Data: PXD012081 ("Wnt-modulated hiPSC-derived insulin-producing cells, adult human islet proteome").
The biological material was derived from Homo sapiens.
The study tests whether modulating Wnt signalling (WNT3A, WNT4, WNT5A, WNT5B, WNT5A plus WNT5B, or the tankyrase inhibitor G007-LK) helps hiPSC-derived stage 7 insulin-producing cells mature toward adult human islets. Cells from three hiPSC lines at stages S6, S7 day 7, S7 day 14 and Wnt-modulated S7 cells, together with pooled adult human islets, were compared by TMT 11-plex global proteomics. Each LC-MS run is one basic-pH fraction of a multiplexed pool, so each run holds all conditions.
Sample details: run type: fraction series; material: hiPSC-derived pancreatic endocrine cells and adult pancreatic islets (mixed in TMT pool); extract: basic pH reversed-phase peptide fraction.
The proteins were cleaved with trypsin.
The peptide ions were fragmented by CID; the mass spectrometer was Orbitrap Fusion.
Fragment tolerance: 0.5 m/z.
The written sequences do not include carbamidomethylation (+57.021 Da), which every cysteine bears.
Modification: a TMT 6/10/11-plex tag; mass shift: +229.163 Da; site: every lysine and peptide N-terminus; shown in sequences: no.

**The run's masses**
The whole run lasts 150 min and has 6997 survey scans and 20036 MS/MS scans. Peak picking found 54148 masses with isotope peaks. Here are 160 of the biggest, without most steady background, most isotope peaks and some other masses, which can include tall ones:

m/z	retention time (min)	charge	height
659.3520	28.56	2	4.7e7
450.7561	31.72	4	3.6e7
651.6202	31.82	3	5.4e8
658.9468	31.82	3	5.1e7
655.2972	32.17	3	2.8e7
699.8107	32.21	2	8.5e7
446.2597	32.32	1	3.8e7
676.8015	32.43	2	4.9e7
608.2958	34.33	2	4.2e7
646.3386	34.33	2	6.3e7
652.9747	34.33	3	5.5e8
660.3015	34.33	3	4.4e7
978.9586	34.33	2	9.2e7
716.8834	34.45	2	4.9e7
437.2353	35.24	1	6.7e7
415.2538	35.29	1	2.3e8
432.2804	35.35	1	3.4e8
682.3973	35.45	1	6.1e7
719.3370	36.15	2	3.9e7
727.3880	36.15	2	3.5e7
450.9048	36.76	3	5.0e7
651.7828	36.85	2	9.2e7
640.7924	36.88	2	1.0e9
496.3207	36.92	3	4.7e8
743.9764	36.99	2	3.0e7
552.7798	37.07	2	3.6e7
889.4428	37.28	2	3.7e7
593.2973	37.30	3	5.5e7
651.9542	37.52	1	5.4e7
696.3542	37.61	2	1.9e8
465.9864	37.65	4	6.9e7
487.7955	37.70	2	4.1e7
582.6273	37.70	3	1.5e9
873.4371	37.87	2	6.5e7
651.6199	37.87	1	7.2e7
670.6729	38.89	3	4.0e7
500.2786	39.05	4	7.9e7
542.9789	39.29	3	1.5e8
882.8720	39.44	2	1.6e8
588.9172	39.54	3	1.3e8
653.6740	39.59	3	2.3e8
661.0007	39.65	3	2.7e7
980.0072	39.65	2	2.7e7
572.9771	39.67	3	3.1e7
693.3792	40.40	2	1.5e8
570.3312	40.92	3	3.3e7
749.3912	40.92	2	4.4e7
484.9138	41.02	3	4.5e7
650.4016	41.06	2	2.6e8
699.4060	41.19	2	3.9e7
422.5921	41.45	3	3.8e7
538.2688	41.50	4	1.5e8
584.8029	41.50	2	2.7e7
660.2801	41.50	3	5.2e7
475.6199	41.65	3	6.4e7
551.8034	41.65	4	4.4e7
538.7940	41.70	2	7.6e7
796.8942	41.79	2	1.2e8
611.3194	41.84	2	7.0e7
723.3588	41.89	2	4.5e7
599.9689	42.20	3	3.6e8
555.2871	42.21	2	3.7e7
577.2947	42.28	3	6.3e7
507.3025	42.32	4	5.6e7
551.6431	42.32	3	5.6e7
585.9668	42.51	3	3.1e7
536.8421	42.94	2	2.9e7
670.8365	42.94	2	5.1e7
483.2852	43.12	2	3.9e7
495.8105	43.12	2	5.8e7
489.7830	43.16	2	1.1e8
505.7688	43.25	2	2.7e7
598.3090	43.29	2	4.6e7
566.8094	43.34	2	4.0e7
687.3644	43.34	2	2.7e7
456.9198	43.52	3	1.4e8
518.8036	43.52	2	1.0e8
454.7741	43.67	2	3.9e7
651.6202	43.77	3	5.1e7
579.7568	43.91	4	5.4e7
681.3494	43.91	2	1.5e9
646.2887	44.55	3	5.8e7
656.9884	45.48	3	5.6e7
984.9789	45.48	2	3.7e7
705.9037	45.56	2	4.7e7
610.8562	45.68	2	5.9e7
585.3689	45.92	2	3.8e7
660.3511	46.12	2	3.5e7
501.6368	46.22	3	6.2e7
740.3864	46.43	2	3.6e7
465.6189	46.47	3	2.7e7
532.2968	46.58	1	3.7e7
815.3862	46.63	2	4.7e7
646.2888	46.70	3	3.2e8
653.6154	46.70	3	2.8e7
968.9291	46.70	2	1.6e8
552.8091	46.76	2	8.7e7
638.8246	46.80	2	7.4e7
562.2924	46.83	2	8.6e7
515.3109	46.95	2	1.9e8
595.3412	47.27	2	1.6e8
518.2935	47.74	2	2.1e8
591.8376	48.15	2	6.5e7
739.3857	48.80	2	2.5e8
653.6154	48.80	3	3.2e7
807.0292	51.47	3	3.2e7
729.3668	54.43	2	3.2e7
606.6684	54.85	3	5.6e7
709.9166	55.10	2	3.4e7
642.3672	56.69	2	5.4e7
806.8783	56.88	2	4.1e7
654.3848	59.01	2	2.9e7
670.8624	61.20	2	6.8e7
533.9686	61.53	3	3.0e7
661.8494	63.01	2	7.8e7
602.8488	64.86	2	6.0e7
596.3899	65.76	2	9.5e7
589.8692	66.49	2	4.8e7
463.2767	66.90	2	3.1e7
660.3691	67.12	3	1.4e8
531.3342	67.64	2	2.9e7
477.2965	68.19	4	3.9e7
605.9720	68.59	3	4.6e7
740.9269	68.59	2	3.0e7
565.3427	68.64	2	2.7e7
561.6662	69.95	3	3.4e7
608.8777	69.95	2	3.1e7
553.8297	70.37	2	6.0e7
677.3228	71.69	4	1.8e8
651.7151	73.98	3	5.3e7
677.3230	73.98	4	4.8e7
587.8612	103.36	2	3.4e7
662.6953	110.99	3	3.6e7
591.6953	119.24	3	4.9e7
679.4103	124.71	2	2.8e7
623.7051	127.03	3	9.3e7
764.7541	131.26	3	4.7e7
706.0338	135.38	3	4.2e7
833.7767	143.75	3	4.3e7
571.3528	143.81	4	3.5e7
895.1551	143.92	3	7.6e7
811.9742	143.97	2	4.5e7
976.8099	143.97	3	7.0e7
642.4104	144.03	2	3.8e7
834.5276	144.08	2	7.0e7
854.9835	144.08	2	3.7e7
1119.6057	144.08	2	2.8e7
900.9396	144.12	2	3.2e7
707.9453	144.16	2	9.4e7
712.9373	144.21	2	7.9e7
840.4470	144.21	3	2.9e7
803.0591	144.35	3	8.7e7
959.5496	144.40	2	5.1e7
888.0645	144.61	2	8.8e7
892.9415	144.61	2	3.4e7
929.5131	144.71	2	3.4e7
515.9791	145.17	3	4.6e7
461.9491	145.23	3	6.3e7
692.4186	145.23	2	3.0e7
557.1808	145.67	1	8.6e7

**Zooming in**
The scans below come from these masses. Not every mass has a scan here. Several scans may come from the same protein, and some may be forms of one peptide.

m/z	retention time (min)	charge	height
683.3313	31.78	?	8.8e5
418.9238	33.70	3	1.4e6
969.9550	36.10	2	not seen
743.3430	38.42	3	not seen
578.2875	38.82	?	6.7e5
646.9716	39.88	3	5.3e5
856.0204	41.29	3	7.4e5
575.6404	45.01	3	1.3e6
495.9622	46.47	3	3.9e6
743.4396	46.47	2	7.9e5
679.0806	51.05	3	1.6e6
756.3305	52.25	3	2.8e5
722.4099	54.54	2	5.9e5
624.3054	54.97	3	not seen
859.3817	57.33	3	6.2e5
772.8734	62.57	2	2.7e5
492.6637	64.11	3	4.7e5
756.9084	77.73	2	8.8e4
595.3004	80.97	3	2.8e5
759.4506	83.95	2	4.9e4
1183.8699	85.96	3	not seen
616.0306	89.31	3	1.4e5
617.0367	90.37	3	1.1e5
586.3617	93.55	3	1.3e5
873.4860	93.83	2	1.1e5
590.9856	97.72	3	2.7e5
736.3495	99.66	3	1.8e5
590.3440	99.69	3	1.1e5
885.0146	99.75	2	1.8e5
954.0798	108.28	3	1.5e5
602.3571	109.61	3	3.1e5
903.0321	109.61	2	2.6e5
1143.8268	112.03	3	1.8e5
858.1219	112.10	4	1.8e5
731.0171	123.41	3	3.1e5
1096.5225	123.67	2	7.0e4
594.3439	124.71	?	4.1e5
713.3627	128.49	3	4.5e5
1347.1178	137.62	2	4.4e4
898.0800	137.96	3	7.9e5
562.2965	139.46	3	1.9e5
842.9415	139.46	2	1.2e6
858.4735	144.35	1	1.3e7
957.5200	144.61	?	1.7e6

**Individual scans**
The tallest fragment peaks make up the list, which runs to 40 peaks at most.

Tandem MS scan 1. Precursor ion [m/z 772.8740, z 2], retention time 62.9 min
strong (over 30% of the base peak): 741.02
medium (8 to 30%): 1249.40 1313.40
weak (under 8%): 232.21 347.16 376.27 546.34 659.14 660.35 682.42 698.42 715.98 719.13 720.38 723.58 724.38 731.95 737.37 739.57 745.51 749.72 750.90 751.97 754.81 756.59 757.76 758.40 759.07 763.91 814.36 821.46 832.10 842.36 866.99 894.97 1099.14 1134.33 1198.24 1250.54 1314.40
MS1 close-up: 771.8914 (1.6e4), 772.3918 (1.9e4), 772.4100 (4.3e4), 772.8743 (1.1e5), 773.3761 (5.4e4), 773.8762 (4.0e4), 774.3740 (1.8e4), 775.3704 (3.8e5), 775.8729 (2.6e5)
Peaks accounted for: 232.21 y2; 347.16 y3; 842.36 b5; 1313.40 b10; 763.91 prec-H2O++; 1314.40 b10 isotope
Peptide call: TGM[Oxidation]CFSGLVN[Deamidated]GR
Probability correct: 0.45
From: Fibrillin-2 (FBN2, P35556), if the peptide is right

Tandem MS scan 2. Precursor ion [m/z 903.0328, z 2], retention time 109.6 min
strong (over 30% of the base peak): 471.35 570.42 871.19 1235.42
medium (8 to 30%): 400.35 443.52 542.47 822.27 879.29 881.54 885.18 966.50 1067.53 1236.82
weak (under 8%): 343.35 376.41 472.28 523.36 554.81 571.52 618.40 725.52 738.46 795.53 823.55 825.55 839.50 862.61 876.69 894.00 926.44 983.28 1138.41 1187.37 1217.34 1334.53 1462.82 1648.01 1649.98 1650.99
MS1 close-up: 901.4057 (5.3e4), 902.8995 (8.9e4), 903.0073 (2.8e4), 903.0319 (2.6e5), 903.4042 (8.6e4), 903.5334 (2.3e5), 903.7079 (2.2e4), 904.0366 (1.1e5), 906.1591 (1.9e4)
Peaks accounted for: 376.41 y1; 523.36 y2; 725.52 y4; 822.27 y5; 879.29 y6; 966.50 y7; 1067.53 y8; 1138.41 y9; 1235.42 y10; 618.40 y10++; 1334.53 y11; 1462.82 y13; 343.35 b1; 400.35 b2; 471.35 b3; 570.42 b4; 738.46 b6; 839.50 b7; 926.44 b8; 862.61 y6-NH3; 443.52 a3; 542.47 a4; 894.00 prec-H2O++; 472.28 b3 isotope; 571.52 b4 isotope
Peptide call: LGAVPATSGPTTFK
Probability correct: 0.99
From: Zinc finger protein 512 (ZNF512, Q96ME7)

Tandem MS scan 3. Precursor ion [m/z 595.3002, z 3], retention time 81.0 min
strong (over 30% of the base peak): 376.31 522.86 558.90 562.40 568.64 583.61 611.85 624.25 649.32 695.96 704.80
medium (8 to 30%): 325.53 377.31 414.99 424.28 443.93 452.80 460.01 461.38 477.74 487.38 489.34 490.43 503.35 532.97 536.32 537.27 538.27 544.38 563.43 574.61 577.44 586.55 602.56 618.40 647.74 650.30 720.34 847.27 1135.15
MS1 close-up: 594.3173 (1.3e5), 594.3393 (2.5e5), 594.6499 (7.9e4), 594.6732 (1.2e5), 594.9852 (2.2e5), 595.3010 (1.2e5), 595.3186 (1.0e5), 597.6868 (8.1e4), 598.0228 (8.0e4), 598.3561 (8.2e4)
Peaks accounted for: 376.31 y1; 562.40 y2; 649.32 y3; 325.53 y3++; 720.34 y4; 847.27 b4; 452.80 b5++; 532.97 b6++; 568.64 b7++; 611.85 b8++; 704.80 b9++; 544.38 y2-H2O; 443.93 b5-H2O++; 695.96 b9-H2O++ or y9++; 377.31 y1 isotope; 563.43 y2 isotope; 650.30 y3 isotope
Peptide call: YYYQGCASWK
Probability correct: 0.99
From: 5'-3' exoribonuclease 2 (XRN2, Q9H0D6)

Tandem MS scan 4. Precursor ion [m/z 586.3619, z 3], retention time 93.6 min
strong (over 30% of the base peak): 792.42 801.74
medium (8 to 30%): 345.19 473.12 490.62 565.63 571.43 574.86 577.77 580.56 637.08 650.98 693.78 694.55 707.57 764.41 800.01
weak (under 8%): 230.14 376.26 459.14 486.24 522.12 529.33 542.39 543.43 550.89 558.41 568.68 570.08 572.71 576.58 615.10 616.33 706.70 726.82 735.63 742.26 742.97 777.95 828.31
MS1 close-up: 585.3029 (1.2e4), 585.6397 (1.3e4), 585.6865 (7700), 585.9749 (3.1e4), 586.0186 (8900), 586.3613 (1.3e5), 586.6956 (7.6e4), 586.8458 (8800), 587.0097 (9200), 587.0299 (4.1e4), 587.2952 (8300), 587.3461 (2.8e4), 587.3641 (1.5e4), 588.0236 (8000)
Peaks accounted for: 522.12 y7++; 571.43 y8++; 615.10 y9++; 345.19 b1; 529.33 b3; 637.08 b8++; 693.78 b9++; 792.42 b11++; 580.56 prec-H2O+++
Peptide call: DLASVSLKNPVR
Probability correct: 0.99
From: Probable ATP-dependent RNA helicase DDX27 (DDX27, Q96GQ7)

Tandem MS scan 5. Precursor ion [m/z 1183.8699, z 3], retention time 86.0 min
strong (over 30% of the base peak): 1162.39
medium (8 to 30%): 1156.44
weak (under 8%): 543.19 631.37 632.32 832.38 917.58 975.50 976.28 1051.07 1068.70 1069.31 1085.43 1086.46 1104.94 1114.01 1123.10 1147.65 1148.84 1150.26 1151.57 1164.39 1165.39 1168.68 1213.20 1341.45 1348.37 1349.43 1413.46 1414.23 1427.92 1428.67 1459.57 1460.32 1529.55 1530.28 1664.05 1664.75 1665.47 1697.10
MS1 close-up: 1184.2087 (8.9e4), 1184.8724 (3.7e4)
Peaks accounted for: 631.37 y4; 1664.05 y10; 832.38 y10++; 976.28 y13++; 1069.31 y14++; 1168.68 y17++; 1341.45 b10; 1068.70 y6-NH3; 632.32 y4 isotope
Peptide call: M[Oxidation]DACCCAVGAAWGTECEECPKPGTK as its M+1 isotope
Probability correct: 0.90
From: Fibrillin-2 (FBN2, P35556)

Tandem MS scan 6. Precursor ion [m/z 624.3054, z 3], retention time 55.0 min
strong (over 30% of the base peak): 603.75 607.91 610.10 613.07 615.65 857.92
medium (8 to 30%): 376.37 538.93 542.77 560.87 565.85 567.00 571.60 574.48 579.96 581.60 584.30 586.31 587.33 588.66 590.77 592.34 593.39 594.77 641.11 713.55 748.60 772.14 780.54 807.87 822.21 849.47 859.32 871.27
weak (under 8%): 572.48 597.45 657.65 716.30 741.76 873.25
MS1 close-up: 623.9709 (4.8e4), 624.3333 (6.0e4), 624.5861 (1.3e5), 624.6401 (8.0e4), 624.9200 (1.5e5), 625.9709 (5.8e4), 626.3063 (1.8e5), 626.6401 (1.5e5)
Peaks accounted for: no ion series assigned
Peptide call: none found

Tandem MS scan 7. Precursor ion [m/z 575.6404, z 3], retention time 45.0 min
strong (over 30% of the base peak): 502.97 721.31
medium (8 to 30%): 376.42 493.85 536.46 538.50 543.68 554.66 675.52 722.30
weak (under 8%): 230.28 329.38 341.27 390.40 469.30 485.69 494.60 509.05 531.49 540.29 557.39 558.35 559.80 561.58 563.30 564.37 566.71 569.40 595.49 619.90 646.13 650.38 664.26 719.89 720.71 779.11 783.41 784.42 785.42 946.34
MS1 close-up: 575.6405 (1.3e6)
Peaks accounted for: 376.42 y1; 536.46 y2; 664.26 y3; 502.97 y6++; 538.50 y7++; 650.38 b4; 721.31 b5; 946.34 b7; 531.49 b8++; 595.49 b9++; 675.52 b10++; 493.85 y6-H2O++; 722.30 b5 isotope
Peptide call: YTGVAPQDQCK
Probability correct: 0.99
From: A disintegrin and metalloproteinase with thrombospondin motifs 4 (ADAMTS4, O75173)

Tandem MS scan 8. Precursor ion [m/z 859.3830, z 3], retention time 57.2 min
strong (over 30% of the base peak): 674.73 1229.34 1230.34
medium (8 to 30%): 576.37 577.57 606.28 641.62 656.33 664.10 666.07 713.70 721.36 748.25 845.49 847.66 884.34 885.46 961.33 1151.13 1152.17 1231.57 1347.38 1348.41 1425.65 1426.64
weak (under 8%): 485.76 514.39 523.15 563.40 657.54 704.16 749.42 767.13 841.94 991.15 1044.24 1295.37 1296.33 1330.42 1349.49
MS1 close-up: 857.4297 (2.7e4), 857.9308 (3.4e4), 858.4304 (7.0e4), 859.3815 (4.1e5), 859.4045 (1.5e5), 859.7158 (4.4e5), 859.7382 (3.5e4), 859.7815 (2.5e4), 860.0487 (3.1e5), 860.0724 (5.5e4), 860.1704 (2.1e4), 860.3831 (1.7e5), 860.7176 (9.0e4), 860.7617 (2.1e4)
Peaks accounted for: 748.25 y7; 991.15 y9; 1151.13 y10; 576.37 y10++; 1347.38 y12; 674.73 y12++; 767.13 y14++; 563.40 b3; 721.36 b5; 884.34 b6; 1044.24 b7; 1229.34 b9; 664.10 b10++; 1425.65 b11; 713.70 b11++; 1330.42 y12-NH3; 749.42 y7 isotope; 885.46 b6 isotope; 1152.17 y10 isotope; 1230.34 b9 isotope; 1348.41 y12 isotope; 1426.64 b11 isotope
Peptide call: GYIGTYCGQPVCENGCQNGGR
Probability correct: 0.90
From: Fibrillin-2 (FBN2, P35556)

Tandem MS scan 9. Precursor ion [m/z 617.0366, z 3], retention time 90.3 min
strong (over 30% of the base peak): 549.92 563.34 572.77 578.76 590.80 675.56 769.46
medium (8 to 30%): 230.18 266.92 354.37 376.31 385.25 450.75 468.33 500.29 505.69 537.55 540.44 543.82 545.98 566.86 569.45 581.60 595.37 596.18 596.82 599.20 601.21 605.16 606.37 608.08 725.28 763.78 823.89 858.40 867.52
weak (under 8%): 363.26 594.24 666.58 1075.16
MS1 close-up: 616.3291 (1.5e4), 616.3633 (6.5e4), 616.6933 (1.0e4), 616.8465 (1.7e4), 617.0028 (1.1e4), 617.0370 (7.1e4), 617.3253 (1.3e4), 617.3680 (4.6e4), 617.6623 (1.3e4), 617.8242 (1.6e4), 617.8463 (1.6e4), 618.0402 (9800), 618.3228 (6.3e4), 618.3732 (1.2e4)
Peaks accounted for: 500.29 y5; 563.34 y9++; 363.26 b5++; 468.33 b7++; 675.56 b9++; 450.75 b9+++; 823.89 b12++; 549.92 b12+++; 867.52 b13++; 578.76 b13+++; 385.25 y4-H2O; 666.58 b9-H2O++; 725.28 b5 or y12++
Peptide call: GIHTSPLGKPSLSP
Probability correct: 0.99
From: Isoform 2 of Fibrinogen alpha chain (FGA, P02671-2)

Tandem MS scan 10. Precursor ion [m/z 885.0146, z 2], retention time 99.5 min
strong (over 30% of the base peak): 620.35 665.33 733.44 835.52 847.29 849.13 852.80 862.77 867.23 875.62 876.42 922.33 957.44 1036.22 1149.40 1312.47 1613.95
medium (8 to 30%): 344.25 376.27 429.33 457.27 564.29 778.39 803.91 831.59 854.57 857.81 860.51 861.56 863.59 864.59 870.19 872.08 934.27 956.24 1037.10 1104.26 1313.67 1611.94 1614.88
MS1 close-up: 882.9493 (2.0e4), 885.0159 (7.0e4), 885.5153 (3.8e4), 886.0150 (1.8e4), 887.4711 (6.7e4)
Peaks accounted for: 376.27 y1; 564.29 y3; 665.33 y4; 778.39 y5; 835.52 y6; 922.33 y7; 1036.22 y8; 1149.40 y9; 1312.47 y10; 344.25 b1; 457.27 b2; 620.35 b3; 733.44 b4; 847.29 b5; 934.27 b6; 429.33 a2; 876.42 prec-H2O++; 1037.10 y8 isotope
Peptide call: NIYLNSGLTSTK
Probability correct: 0.99
From: Disintegrin and metalloproteinase domain-containing protein 17 (ADAM17, P78536)

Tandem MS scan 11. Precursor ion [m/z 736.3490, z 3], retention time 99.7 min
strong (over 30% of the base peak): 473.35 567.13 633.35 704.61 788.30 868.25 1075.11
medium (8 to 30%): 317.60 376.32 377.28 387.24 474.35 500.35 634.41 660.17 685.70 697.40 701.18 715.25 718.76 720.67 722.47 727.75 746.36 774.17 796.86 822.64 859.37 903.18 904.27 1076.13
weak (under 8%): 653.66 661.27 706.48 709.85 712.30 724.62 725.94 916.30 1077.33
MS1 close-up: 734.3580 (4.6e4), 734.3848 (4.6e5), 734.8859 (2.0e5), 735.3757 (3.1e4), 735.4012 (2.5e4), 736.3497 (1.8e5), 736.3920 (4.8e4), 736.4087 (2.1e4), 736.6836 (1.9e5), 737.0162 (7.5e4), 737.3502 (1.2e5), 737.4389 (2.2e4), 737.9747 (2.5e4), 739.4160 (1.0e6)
Peaks accounted for: 376.32 y1; 473.35 y2; 633.35 y3; 746.36 y4; 567.13 y7++; 774.17 y11++; 377.28 b1; 660.17 b4; 788.30 b12++; 868.25 b13++; 722.47 b11-H2O++; 634.41 y3 isotope; 661.27 b4 isotope
Peptide call: M[Oxidation]PGEGWGDPCELCPK
Probability correct: 0.99
From: Fibrillin-2 (FBN2, P35556)

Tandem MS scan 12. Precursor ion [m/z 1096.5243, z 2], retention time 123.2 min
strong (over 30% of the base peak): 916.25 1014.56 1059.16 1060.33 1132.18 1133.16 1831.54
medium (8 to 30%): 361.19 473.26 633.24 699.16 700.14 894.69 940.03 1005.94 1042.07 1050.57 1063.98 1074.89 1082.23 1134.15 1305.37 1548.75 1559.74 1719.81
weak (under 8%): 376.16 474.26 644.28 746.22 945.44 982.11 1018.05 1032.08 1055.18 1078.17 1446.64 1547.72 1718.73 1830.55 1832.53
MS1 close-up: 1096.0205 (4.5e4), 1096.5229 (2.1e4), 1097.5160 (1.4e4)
Peaks accounted for: 376.16 y1; 473.26 y2; 633.24 y3; 746.22 y4; 1132.18 y7; 1547.72 y11; 1830.55 y14; 916.25 y14++; 361.19 b1; 644.28 b4; 1059.16 b8; 1718.73 b13; 474.26 y2 isotope
Peptide call: MPGEGWGDPCELCPK as its M+1 isotope
Probability correct: 0.99
From: Fibrillin-2 (FBN2, P35556)

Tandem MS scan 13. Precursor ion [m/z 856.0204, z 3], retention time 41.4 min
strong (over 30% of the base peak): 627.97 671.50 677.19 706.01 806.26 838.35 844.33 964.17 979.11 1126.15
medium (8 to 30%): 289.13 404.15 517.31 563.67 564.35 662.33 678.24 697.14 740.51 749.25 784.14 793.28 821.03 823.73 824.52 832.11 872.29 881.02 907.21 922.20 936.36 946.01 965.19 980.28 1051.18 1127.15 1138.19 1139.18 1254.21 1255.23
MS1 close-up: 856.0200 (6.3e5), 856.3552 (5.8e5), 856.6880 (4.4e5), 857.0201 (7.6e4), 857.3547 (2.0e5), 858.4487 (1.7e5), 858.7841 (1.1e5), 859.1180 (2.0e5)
Peaks accounted for: 289.13 y2; 404.15 y3; 677.19 y5; 806.26 y6; 907.21 y7; 964.17 y8; 1051.18 y9; 1138.19 y10; 922.20 b5; 979.11 b6; 1126.15 b7; 563.67 b7++; 1254.21 b8; 881.02 b14++; 749.25 b11-H2O++; 936.36 b15-H2O++; 678.24 y5 isotope; 965.19 y8 isotope; 980.28 b6 isotope; 1127.15 b7 isotope; 1139.18 y10 isotope; 1255.23 b8 isotope
Peptide call: CECNEGFQSSSSGTECLDNR
Probability correct: 0.99
From: Fibrillin-2 (FBN2, P35556)

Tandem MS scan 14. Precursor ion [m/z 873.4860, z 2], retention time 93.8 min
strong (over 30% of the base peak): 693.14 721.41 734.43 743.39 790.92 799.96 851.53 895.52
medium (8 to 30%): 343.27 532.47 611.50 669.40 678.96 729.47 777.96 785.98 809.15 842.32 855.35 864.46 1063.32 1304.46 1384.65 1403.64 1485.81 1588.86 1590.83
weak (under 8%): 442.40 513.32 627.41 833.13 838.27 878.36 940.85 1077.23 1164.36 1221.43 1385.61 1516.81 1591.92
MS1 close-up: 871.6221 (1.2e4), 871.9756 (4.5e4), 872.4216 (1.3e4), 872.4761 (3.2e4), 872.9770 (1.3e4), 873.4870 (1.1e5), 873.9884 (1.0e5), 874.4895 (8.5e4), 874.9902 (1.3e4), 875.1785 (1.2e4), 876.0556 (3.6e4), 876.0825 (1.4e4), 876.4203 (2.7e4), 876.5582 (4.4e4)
Peaks accounted for: 851.53 y8; 1077.23 y10; 1304.46 y12; 1403.64 y13; 343.27 b1; 442.40 b2; 513.32 b3; 669.40 b4; 895.52 b6; 1063.32 b8; 532.47 b8++; 1221.43 b10; 611.50 b10++; 1384.65 b11; 693.14 b11++; 1485.81 b12; 743.39 b12++; 799.96 b13++; 878.36 b6-NH3; 864.46 prec-H2O++
Peptide call: LVARPEPATGYTLE
Probability correct: 0.99
From: Fascin (FSCN1, Q16658)

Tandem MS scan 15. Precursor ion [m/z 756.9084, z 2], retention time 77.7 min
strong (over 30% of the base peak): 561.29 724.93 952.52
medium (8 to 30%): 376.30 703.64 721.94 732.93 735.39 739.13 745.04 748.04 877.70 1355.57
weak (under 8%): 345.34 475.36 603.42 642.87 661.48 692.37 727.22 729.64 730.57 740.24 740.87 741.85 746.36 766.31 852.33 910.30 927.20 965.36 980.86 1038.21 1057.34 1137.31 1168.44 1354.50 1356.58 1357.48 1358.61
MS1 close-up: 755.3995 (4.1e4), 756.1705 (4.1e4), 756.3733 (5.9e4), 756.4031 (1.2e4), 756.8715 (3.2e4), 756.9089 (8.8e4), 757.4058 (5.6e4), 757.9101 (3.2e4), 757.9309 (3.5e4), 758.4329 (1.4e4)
Peaks accounted for: 376.30 y1; 475.36 y2; 603.42 y3; 766.31 y4; 952.52 y5; 561.29 b3; 910.30 b5; 748.04 prec-H2O++
Peptide call: DTDWYQVK
Probability correct: 0.99
From: Headcase protein homolog (HECA, Q9UBI9)

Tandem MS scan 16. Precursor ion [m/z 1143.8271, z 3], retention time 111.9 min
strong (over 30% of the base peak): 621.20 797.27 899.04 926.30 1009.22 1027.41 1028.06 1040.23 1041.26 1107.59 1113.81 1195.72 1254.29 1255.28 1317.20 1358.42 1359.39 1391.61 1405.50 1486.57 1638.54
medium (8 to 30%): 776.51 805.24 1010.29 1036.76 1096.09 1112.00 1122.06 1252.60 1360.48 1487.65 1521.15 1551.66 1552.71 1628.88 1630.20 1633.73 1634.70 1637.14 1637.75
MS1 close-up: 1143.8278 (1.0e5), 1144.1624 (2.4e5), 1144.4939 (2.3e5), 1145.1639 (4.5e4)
Peaks accounted for: 797.27 y5; 926.30 y6; 1040.23 y7; 1254.29 y9; 1391.61 y10; 1551.66 y11; 776.51 y11++; 899.04 y14++; 1036.76 y16++; 1405.50 y23++; 621.20 b3; 805.24 b5; 1009.22 b7; 1096.09 b8; 1358.42 b10; 1486.57 b11; 1633.73 b12; 1195.72 b19++; 1252.60 b20++; 1317.20 b21++; 1010.29 b7 isotope; 1041.26 y7 isotope; 1255.28 y9 isotope; 1359.39 b10 isotope; 1487.65 b11 isotope; 1552.71 y11 isotope; 1634.70 b12 isotope
Peptide call: CACPSGFSFDQFSSACHDVNECSSSK
Probability correct: 0.99
From: Fibrillin-2 (FBN2, P35556)

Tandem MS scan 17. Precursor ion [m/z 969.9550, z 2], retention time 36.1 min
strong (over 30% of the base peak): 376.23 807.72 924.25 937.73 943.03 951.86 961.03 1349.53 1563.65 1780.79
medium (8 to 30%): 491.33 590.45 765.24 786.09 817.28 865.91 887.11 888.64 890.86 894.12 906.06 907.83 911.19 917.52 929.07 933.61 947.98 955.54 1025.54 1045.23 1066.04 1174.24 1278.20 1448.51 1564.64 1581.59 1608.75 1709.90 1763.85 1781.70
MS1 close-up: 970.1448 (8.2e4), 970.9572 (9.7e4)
Peaks accounted for: 376.23 y1; 765.24 y4; 894.12 y5; 1349.53 y10; 1608.75 y12; 590.45 b3; 1045.23 b8; 1174.24 b9; 1563.65 b12; 491.33 y2 or b2; 1448.51 y11 or b11; 961.03 prec-H2O++; 1564.64 b12 isotope
Peptide call: TCVAD[Dehydrated]ESAENCDK
Probability correct: 0.70
Alternative assignments: TCVADE[Dehydrated]SAENCDK [0.20]
Too few site-determining ions to place the modification firmly.
From: Albumin (ALB, P02768)

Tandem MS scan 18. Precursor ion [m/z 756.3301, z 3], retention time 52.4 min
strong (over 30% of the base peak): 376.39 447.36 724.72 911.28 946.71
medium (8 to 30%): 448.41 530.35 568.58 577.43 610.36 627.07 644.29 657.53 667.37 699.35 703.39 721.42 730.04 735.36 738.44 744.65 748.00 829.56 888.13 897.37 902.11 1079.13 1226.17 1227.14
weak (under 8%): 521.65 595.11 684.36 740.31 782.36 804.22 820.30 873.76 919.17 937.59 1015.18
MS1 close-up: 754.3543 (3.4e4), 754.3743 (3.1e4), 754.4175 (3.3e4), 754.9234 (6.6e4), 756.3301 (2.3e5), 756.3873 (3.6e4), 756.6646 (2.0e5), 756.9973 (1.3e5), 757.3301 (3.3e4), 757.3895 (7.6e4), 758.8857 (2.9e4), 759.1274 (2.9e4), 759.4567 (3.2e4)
Peaks accounted for: 376.39 y1; 447.36 y2; 610.36 y3; 667.37 y4; 782.36 y5; 897.37 y6; 521.65 y8++; 595.11 y9++; 530.35 b3; 644.29 b4; 804.22 b5; 919.17 b6; 657.53 b9++; 829.56 b13++; 911.28 b14++; 946.71 b15++; 820.30 b13-H2O++; 448.41 y2 isotope
Peptide call: NDANCDCFSGDDGYAK
Probability correct: 0.99
From: Teneurin-4 (TENM4, Q6N022)

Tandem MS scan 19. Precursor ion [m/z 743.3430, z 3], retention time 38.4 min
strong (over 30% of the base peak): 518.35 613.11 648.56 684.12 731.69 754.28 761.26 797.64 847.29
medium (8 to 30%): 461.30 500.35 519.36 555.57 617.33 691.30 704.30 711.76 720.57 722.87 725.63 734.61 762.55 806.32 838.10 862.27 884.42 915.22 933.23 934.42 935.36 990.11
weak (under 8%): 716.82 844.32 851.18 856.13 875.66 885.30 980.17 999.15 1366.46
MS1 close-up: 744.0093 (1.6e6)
Peaks accounted for: 461.30 y4; 518.35 y5; 617.33 y6; 704.30 y7; 761.26 y8; 862.27 y9; 933.23 y10; 691.30 b4; 980.17 b6; 648.56 b9++; 1366.46 b10; 684.12 b10++; 734.61 b11++; 806.32 b13++; 856.13 b14++; 884.42 b15++; 935.36 b16++; 999.15 b17++; 844.32 y9-H2O; 797.64 b13-H2O++; 990.11 b17-H2O++; 500.35 a3 or y5-H2O; 519.36 y5 isotope
Peptide call: SPNYCEEDAATGSVGTQGR
Probability correct: 0.99
From: Protein Wnt-7b (WNT7B, P56706)

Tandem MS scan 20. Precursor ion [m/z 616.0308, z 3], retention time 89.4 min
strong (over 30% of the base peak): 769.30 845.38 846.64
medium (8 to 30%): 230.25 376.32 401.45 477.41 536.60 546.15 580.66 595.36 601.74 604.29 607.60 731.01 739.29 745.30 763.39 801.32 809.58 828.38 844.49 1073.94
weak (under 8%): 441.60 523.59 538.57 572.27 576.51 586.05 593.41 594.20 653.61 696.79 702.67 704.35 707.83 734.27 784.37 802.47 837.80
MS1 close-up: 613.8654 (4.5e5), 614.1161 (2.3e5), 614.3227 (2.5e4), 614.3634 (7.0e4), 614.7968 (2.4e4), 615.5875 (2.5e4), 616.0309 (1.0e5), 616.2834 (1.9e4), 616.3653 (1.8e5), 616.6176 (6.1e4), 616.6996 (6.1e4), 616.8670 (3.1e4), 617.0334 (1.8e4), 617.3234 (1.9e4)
Peaks accounted for: 376.32 y1; 477.41 y2; 576.51 y3; 704.35 y5; 601.74 y9++; 731.01 y11++; 546.15 b3; 801.32 b5 or y6
Peptide call: GVCVRPFPGAVTK
Probability correct: 0.99
From: Fibrillin-2 (FBN2, P35556)

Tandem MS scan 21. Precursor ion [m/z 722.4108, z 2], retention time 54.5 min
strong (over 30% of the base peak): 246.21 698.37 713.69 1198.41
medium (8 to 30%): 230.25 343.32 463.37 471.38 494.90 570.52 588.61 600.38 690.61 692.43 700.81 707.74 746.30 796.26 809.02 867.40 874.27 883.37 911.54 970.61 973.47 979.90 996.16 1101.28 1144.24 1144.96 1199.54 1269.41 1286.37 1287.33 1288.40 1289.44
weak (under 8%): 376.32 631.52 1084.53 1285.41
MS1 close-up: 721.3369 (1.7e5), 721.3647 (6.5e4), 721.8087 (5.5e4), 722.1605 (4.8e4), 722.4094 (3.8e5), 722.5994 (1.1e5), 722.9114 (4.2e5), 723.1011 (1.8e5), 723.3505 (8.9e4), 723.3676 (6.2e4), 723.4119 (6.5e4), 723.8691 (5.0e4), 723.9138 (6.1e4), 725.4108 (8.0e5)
Peaks accounted for: 246.21 y2; 746.30 y7; 874.27 y8; 973.47 y9; 343.32 b1; 471.38 b2; 570.52 b3; 698.37 b4; 883.37 b6; 970.61 b7; 1198.41 b9; 1084.53 y10-NH3; 713.69 prec-H2O++; 1199.54 b9 isotope
Peptide call: LQVQGQSIDAR
Probability correct: 0.99
From: Brain mitochondrial carrier protein 1 (SLC25A14, O95258)

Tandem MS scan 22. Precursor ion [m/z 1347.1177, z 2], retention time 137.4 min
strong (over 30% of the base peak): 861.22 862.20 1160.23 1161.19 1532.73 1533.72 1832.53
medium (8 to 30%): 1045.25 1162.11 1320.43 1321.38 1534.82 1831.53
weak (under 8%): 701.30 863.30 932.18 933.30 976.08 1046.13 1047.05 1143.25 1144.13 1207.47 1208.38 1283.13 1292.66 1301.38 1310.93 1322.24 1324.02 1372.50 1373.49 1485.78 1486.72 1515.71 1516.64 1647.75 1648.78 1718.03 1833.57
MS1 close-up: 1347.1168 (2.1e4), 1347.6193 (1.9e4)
Peaks accounted for: 976.08 y8; 1207.47 y10; 1320.43 y11; 1532.73 y13; 701.30 b4; 932.18 b6; 1045.25 b7; 1160.23 b8; 1372.50 b10; 1143.25 b8-NH3; 861.22 y7 or b5; 1831.53 y16 or b14; 1046.13 b7 isotope; 1161.19 b8 isotope; 1208.38 y10 isotope; 1321.38 y11 isotope; 1373.49 b10 isotope
Peptide call: DINECALDPDICAN[Deamidated]GICENLR as its M+1 isotope
Probability correct: 0.35
Alternative assignments: DINECALDPDICANGICEN[Deamidated]LR as its M+1 isotope [0.10]
From: Fibrillin-2 (FBN2, P35556), if the peptide is right

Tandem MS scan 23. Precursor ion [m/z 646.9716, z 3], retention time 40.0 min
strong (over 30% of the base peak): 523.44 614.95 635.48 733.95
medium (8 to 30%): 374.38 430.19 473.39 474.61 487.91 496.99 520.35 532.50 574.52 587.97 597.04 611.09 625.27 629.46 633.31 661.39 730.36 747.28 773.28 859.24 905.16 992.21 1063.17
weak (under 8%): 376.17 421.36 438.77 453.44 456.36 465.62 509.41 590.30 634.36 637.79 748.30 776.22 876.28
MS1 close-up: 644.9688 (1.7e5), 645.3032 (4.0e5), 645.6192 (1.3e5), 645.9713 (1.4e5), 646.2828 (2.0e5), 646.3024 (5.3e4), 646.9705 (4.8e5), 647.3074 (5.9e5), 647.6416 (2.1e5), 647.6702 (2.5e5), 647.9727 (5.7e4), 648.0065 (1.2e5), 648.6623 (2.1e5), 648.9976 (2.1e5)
Peaks accounted for: 376.17 y1; 473.39 y2; 633.31 y3; 747.28 y4; 374.38 y4++; 876.28 y5; 438.77 y5++; 590.30 b3; 661.39 b4; 776.22 b5; 905.16 b6; 453.44 b6++; 992.21 b7; 496.99 b7++; 532.50 b8++; 597.04 b9++; 733.95 b11++; 730.36 y4-NH3; 859.24 y5-NH3; 487.91 b7-H2O++; 523.44 b8-H2O++; 587.97 b9-H2O++; 773.28 b12-H2O++; 634.36 y3 isotope; 748.30 y4 isotope
Peptide call: TCVADESAENCD[Dehydrated]K
Probability correct: 0.90
From: Albumin (ALB, P02768)

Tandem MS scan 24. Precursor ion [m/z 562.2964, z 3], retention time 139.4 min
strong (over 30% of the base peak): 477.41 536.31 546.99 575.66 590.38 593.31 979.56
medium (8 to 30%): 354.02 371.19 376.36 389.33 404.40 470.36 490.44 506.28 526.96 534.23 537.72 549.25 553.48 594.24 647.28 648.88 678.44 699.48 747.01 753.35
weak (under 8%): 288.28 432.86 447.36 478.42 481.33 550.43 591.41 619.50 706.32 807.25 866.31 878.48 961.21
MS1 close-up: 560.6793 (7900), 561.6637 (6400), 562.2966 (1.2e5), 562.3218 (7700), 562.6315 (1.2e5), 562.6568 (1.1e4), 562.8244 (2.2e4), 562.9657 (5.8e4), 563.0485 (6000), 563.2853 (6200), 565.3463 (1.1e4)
Peaks accounted for: 288.28 y2; 389.33 y3; 536.31 y4; 593.31 y5; 354.02 y6++; 878.48 y8; 549.25 b3; 678.44 b4; 404.40 b5++; 432.86 b6++; 979.56 b7; 490.44 b7++; 546.99 b8++; 575.66 b9++; 648.88 b10++; 699.48 b11++; 481.33 b7-H2O++; 747.01 b12-H2O++; 594.24 y5 isotope
Peptide call: FTAEEGDLGFTLR
Probability correct: 0.99
From: Rhophilin-2 (RHPN2, Q8IUC4) (or a close relative)

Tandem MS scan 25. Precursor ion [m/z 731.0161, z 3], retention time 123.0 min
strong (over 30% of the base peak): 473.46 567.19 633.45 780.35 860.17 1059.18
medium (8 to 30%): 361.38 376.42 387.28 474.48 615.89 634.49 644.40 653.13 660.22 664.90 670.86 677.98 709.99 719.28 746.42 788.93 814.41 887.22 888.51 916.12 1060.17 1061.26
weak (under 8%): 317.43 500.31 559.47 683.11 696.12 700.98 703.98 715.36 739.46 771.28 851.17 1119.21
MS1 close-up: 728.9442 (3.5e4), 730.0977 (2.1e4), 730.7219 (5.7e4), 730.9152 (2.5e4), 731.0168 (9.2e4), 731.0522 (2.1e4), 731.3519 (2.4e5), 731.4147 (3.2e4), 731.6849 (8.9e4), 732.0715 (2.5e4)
Against scan 11, this peptide measures about 16.00 Da lighter. The peaks in common include scan 11's y1, y2, y3, y4 and y7++. Moved by the same mass, divided by the ion's charge: scan 11's b1 to 361.38, b4 to 644.40, b13++ to 860.17.
Peaks accounted for: 376.42 y1; 473.46 y2; 633.45 y3; 317.43 y3++; 746.42 y4; 567.19 y7++; 653.13 y9++; 916.12 y14++; 361.38 b1; 644.40 b4; 860.17 b13++; 851.17 b13-H2O++; 474.48 y2 isotope; 634.49 y3 isotope
Peptide call: MPGEGWGDPCELCPK
Probability correct: 0.99
From: Fibrillin-2 (FBN2, P35556)

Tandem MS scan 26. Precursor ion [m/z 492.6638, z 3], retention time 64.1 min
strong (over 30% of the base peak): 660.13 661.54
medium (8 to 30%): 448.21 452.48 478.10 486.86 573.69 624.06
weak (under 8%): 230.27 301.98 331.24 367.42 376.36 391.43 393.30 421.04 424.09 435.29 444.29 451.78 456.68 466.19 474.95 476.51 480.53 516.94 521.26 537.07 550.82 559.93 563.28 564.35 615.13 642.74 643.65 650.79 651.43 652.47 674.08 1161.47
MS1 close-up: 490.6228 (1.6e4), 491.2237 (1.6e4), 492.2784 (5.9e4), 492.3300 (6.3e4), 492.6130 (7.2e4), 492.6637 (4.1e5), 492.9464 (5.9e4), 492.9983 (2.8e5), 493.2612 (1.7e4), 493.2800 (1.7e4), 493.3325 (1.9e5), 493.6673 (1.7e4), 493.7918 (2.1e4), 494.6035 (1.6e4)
Peaks accounted for: 376.36 y1; 452.48 y4++; 516.94 y5++; 573.69 y6++; 331.24 b1; 550.82 b6++; 486.86 prec-H2O+++
Peptide call: TIEGLKK
Probability correct: 0.90
Alternative assignments: TLEGKLK [0.05]
More than one peptide fits the precursor and some of the fragments.
From: Zinc finger protein 512 (ZNF512, Q96ME7)

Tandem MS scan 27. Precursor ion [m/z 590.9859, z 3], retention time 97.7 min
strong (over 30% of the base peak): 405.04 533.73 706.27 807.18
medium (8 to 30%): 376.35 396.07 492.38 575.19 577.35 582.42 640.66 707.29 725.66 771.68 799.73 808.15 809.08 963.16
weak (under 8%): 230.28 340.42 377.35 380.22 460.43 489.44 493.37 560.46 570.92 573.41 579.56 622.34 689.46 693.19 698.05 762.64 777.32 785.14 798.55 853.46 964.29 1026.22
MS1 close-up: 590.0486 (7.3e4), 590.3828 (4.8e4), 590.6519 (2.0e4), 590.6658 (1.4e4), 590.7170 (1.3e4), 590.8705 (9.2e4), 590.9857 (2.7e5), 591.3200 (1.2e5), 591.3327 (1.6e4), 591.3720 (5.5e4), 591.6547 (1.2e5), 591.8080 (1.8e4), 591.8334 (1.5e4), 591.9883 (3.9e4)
Peaks accounted for: 405.04 y4++; 533.73 y7++; 640.66 y9++; 698.05 y10++; 706.27 b4; 777.32 b5; 963.16 b7; 725.66 b9++; 380.22 b5-H2O++; 707.29 b4 isotope; 964.29 b7 isotope
Peptide call: FDVDAADEKFR
Probability correct: 0.99
From: 5'-3' exoribonuclease 2 (XRN2, Q9H0D6)

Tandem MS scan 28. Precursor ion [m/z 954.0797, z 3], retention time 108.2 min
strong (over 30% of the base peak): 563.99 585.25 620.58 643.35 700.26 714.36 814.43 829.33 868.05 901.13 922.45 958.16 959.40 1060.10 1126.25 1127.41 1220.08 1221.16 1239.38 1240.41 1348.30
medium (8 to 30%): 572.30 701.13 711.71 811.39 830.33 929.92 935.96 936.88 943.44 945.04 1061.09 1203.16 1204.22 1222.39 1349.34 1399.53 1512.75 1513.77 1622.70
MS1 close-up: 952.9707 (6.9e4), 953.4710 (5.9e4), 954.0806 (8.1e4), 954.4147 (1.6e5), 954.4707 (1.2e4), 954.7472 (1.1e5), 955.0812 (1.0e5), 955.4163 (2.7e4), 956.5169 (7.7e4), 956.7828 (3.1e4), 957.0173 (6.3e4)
Peaks accounted for: 585.25 y4; 814.43 y6; 945.04 y7; 1060.10 y8; 1220.08 y9; 1348.30 y10; 811.39 y12++; 868.05 y13++; 572.30 b4; 643.35 b5; 714.36 b6; 829.33 b7; 1126.25 b10; 1239.38 b11; 620.58 b11++; 1399.53 b12; 1512.75 b13; 901.13 b15++; 1203.16 y9-NH3; 1622.70 b14-H2O; 700.26 y5 or b12++; 958.16 b8 or b16++; 830.33 b7 isotope; 1061.09 y8 isotope; 1127.41 b10 isotope; 1204.22 y9-NH3 isotope; 1221.16 y9 isotope; 1240.41 b11 isotope; 1349.34 y10 isotope; 1513.77 b13 isotope
Peptide call: AAEAAADEPALCLQCDMNDCYSR
Probability correct: 0.99
From: DNA-binding protein inhibitor ID-4 (ID4, P47928)

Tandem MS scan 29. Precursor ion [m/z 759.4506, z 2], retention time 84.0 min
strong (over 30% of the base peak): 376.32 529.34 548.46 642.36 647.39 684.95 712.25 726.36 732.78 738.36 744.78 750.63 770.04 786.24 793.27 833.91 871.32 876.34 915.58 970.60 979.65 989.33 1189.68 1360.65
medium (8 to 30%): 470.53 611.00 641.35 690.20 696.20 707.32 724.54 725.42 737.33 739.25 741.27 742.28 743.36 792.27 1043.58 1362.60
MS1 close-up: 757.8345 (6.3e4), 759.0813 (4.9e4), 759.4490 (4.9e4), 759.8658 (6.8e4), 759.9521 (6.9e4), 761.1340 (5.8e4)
Peaks accounted for: 376.32 y1; 548.46 y3; 647.39 y4; 876.34 y6; 989.33 y7; 1189.68 y9; 529.34 b3; 642.36 b4; 871.32 b6; 970.60 b7; 1043.58 a8; 750.63 prec-H2O++
Peptide call: VAELNDVTAK
Probability correct: 0.99
From: RING finger protein 141 (RNF141, Q8WVD5)

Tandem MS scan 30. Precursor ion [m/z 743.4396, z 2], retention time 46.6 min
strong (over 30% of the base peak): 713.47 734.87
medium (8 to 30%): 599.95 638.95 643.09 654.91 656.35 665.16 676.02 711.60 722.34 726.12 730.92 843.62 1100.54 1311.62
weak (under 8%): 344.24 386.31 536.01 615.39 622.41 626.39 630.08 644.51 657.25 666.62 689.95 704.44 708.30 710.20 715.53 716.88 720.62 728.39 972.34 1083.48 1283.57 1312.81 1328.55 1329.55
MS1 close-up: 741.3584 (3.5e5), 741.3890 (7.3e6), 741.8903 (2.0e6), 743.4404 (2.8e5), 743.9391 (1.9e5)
Peaks accounted for: 843.62 y8; 972.34 y9; 1100.54 y10; 386.31 b1; 643.09 b3; 599.95 b9++; 1311.62 b10; 656.35 b10++; 713.47 y7-NH3; 1083.48 y10-NH3; 626.39 b3-NH3; 615.39 a3; 728.39 a4; 734.87 prec-H2O++; 1312.81 b10 isotope
Peptide call: RQEILSNAGLR
Probability correct: 0.99
From: Probable bifunctional dTTP/UTP pyrophosphatase/methyltransferase protein (ASMTL, O95671)

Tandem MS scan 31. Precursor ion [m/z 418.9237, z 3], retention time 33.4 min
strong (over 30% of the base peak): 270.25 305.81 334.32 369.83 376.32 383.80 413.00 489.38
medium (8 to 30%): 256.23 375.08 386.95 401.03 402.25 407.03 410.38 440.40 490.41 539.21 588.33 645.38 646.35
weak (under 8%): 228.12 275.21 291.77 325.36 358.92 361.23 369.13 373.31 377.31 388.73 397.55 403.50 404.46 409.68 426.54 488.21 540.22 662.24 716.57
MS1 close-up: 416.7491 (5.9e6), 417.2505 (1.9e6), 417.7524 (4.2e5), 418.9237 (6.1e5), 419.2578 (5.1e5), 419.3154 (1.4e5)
Peaks accounted for: 376.32 y1; 489.38 y2; 588.33 y3; 645.38 y4; 716.57 y5; 358.92 y5++; 539.21 b3; 270.25 b3++; 305.81 b4++; 334.32 b5++; 383.80 b6++; 440.40 b7++; 413.00 prec-H2O+++; 377.31 y1 isotope; 490.41 y2 isotope; 540.22 b3 isotope; 646.35 y4 isotope
Peptide call: GDHAGVLK
Probability correct: 0.99
From: Fascin (FSCN1, Q16658)

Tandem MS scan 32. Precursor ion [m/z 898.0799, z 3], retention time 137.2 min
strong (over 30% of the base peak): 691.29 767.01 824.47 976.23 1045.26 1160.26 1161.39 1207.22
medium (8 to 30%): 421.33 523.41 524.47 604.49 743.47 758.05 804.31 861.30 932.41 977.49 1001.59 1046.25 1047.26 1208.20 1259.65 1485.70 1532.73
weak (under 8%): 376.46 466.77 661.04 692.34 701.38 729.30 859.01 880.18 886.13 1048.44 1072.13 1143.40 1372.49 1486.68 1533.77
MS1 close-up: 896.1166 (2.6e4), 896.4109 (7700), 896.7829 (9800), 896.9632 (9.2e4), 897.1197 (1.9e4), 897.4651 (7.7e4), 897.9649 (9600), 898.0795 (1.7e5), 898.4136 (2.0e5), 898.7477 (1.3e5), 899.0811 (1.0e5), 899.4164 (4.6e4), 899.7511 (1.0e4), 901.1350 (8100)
Peaks accounted for: 691.29 y5; 804.31 y6; 976.23 y8; 1047.26 y9; 1207.22 y10; 604.49 y10++; 661.04 y11++; 1532.73 y13; 767.01 y13++; 824.47 y14++; 701.38 b4; 932.41 b6; 466.77 b6++; 1045.26 b7; 523.41 b7++; 1160.26 b8; 1372.49 b10; 1485.70 b11; 743.47 b11++; 859.01 b13++; 1001.59 b16++; 1259.65 b20++; 1143.40 b8-NH3; 758.05 y13-H2O++ or y13-NH3++; 861.30 y7 or b5; 692.34 y5 isotope; 1046.25 b7 isotope; 1048.44 y9 isotope; 1161.39 b8 isotope; 1208.20 y10 isotope; 1486.68 b11 isotope; 1533.77 y13 isotope
Peptide call: DINECALDPDICAN[Deamidated]GICENLR
Probability correct: 0.95
From: Fibrillin-2 (FBN2, P35556)

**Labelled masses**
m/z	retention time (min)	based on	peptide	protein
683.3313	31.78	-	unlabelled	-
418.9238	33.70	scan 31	GDHAGVLK	FSCN1
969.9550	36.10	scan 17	TCVAD[Dehydrated]ESAENCDK (site uncertain)	ALB
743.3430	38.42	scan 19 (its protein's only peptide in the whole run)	SPNYCEEDAATGSVGTQGR	WNT7B (rests on one peptide)
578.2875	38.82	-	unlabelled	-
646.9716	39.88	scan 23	TCVADESAENCD[Dehydrated]K	ALB
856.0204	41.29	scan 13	CECNEGFQSSSSGTECLDNR	FBN2
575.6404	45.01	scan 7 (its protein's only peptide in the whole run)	YTGVAPQDQCK	ADAMTS4 (rests on one peptide)
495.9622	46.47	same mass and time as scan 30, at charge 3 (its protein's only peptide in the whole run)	RQEILSNAGLR	ASMTL (rests on one peptide)
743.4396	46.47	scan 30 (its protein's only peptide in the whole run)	RQEILSNAGLR	ASMTL (rests on one peptide)
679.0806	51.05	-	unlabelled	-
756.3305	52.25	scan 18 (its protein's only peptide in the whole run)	NDANCDCFSGDDGYAK	TENM4 (rests on one peptide)
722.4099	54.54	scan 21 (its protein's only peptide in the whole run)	LQVQGQSIDAR	SLC25A14 (rests on one peptide)
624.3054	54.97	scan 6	unlabelled	-
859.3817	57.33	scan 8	GYIGTYCGQPVCENGCQNGGR	FBN2
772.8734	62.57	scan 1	TGM[Oxidation]CFSGLVN[Deamidated]GR (only a guess)	FBN2, if the peptide is right
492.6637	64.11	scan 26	TIEGLKK	ZNF512
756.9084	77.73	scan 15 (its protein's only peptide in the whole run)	DTDWYQVK	HECA (rests on one peptide)
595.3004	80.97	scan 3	YYYQGCASWK	XRN2
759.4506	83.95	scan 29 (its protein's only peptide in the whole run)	VAELNDVTAK	RNF141 (rests on one peptide)
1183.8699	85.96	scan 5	M[Oxidation]DACCCAVGAAWGTECEECPKPGTK as its M+1 isotope	FBN2
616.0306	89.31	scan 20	GVCVRPFPGAVTK	FBN2
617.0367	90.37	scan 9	GIHTSPLGKPSLSP	FGA
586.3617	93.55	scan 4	DLASVSLKNPVR	DDX27
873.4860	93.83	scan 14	LVARPEPATGYTLE	FSCN1
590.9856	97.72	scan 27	FDVDAADEKFR	XRN2
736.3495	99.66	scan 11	M[Oxidation]PGEGWGDPCELCPK	FBN2
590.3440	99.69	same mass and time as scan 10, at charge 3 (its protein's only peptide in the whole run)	NIYLNSGLTSTK	ADAM17 (rests on one peptide)
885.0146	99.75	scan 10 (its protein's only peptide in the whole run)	NIYLNSGLTSTK	ADAM17 (rests on one peptide)
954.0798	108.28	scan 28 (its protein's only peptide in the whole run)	AAEAAADEPALCLQCDMNDCYSR	ID4 (rests on one peptide)
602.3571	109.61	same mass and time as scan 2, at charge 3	LGAVPATSGPTTFK	ZNF512
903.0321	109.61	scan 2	LGAVPATSGPTTFK	ZNF512
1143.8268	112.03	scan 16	CACPSGFSFDQFSSACHDVNECSSSK	FBN2
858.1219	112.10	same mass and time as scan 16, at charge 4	CACPSGFSFDQFSSACHDVNECSSSK	FBN2
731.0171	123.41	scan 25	MPGEGWGDPCELCPK	FBN2
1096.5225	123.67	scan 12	MPGEGWGDPCELCPK as its M+1 isotope	FBN2
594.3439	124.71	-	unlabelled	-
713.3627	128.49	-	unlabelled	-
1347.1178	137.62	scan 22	DINECALDPDICAN[Deamidated]GICENLR as its M+1 isotope (only a guess)	FBN2, if the peptide is right
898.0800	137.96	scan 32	DINECALDPDICAN[Deamidated]GICENLR	FBN2
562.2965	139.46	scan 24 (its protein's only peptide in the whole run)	FTAEEGDLGFTLR	RHPN2 (or a close relative) (rests on one peptide)
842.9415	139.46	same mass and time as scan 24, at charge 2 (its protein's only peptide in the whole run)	FTAEEGDLGFTLR	RHPN2 (or a close relative) (rests on one peptide)
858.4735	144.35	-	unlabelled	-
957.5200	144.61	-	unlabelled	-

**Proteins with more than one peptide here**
- Scans 2 and 26: 2 peptides of Zinc finger protein 512 (ZNF512, Q96ME7). These scans cover residues 5-18 and 181-187 of its 567 residues.
- Scans 3 and 27: 2 peptides of 5'-3' exoribonuclease 2 (XRN2, Q9H0D6). These scans cover residues 525-535 and 552-561 of its 950 residues.
- Scans 5, 8, 11, 12, 13, 16, 20, 25 and 32: 7 peptides of Fibrillin-2 (FBN2, P35556). These scans cover residues 169-189, 713-725, 768-788, 1022-1046, 2131-2145, 2363-2382 and 2678-2703 of its 2912 residues. Scans 1 and 22 may belong here too.
- Scans 14 and 31: 2 peptides of Fascin (FSCN1, Q16658). These scans cover residues 202-215 and 472-479 of its 493 residues.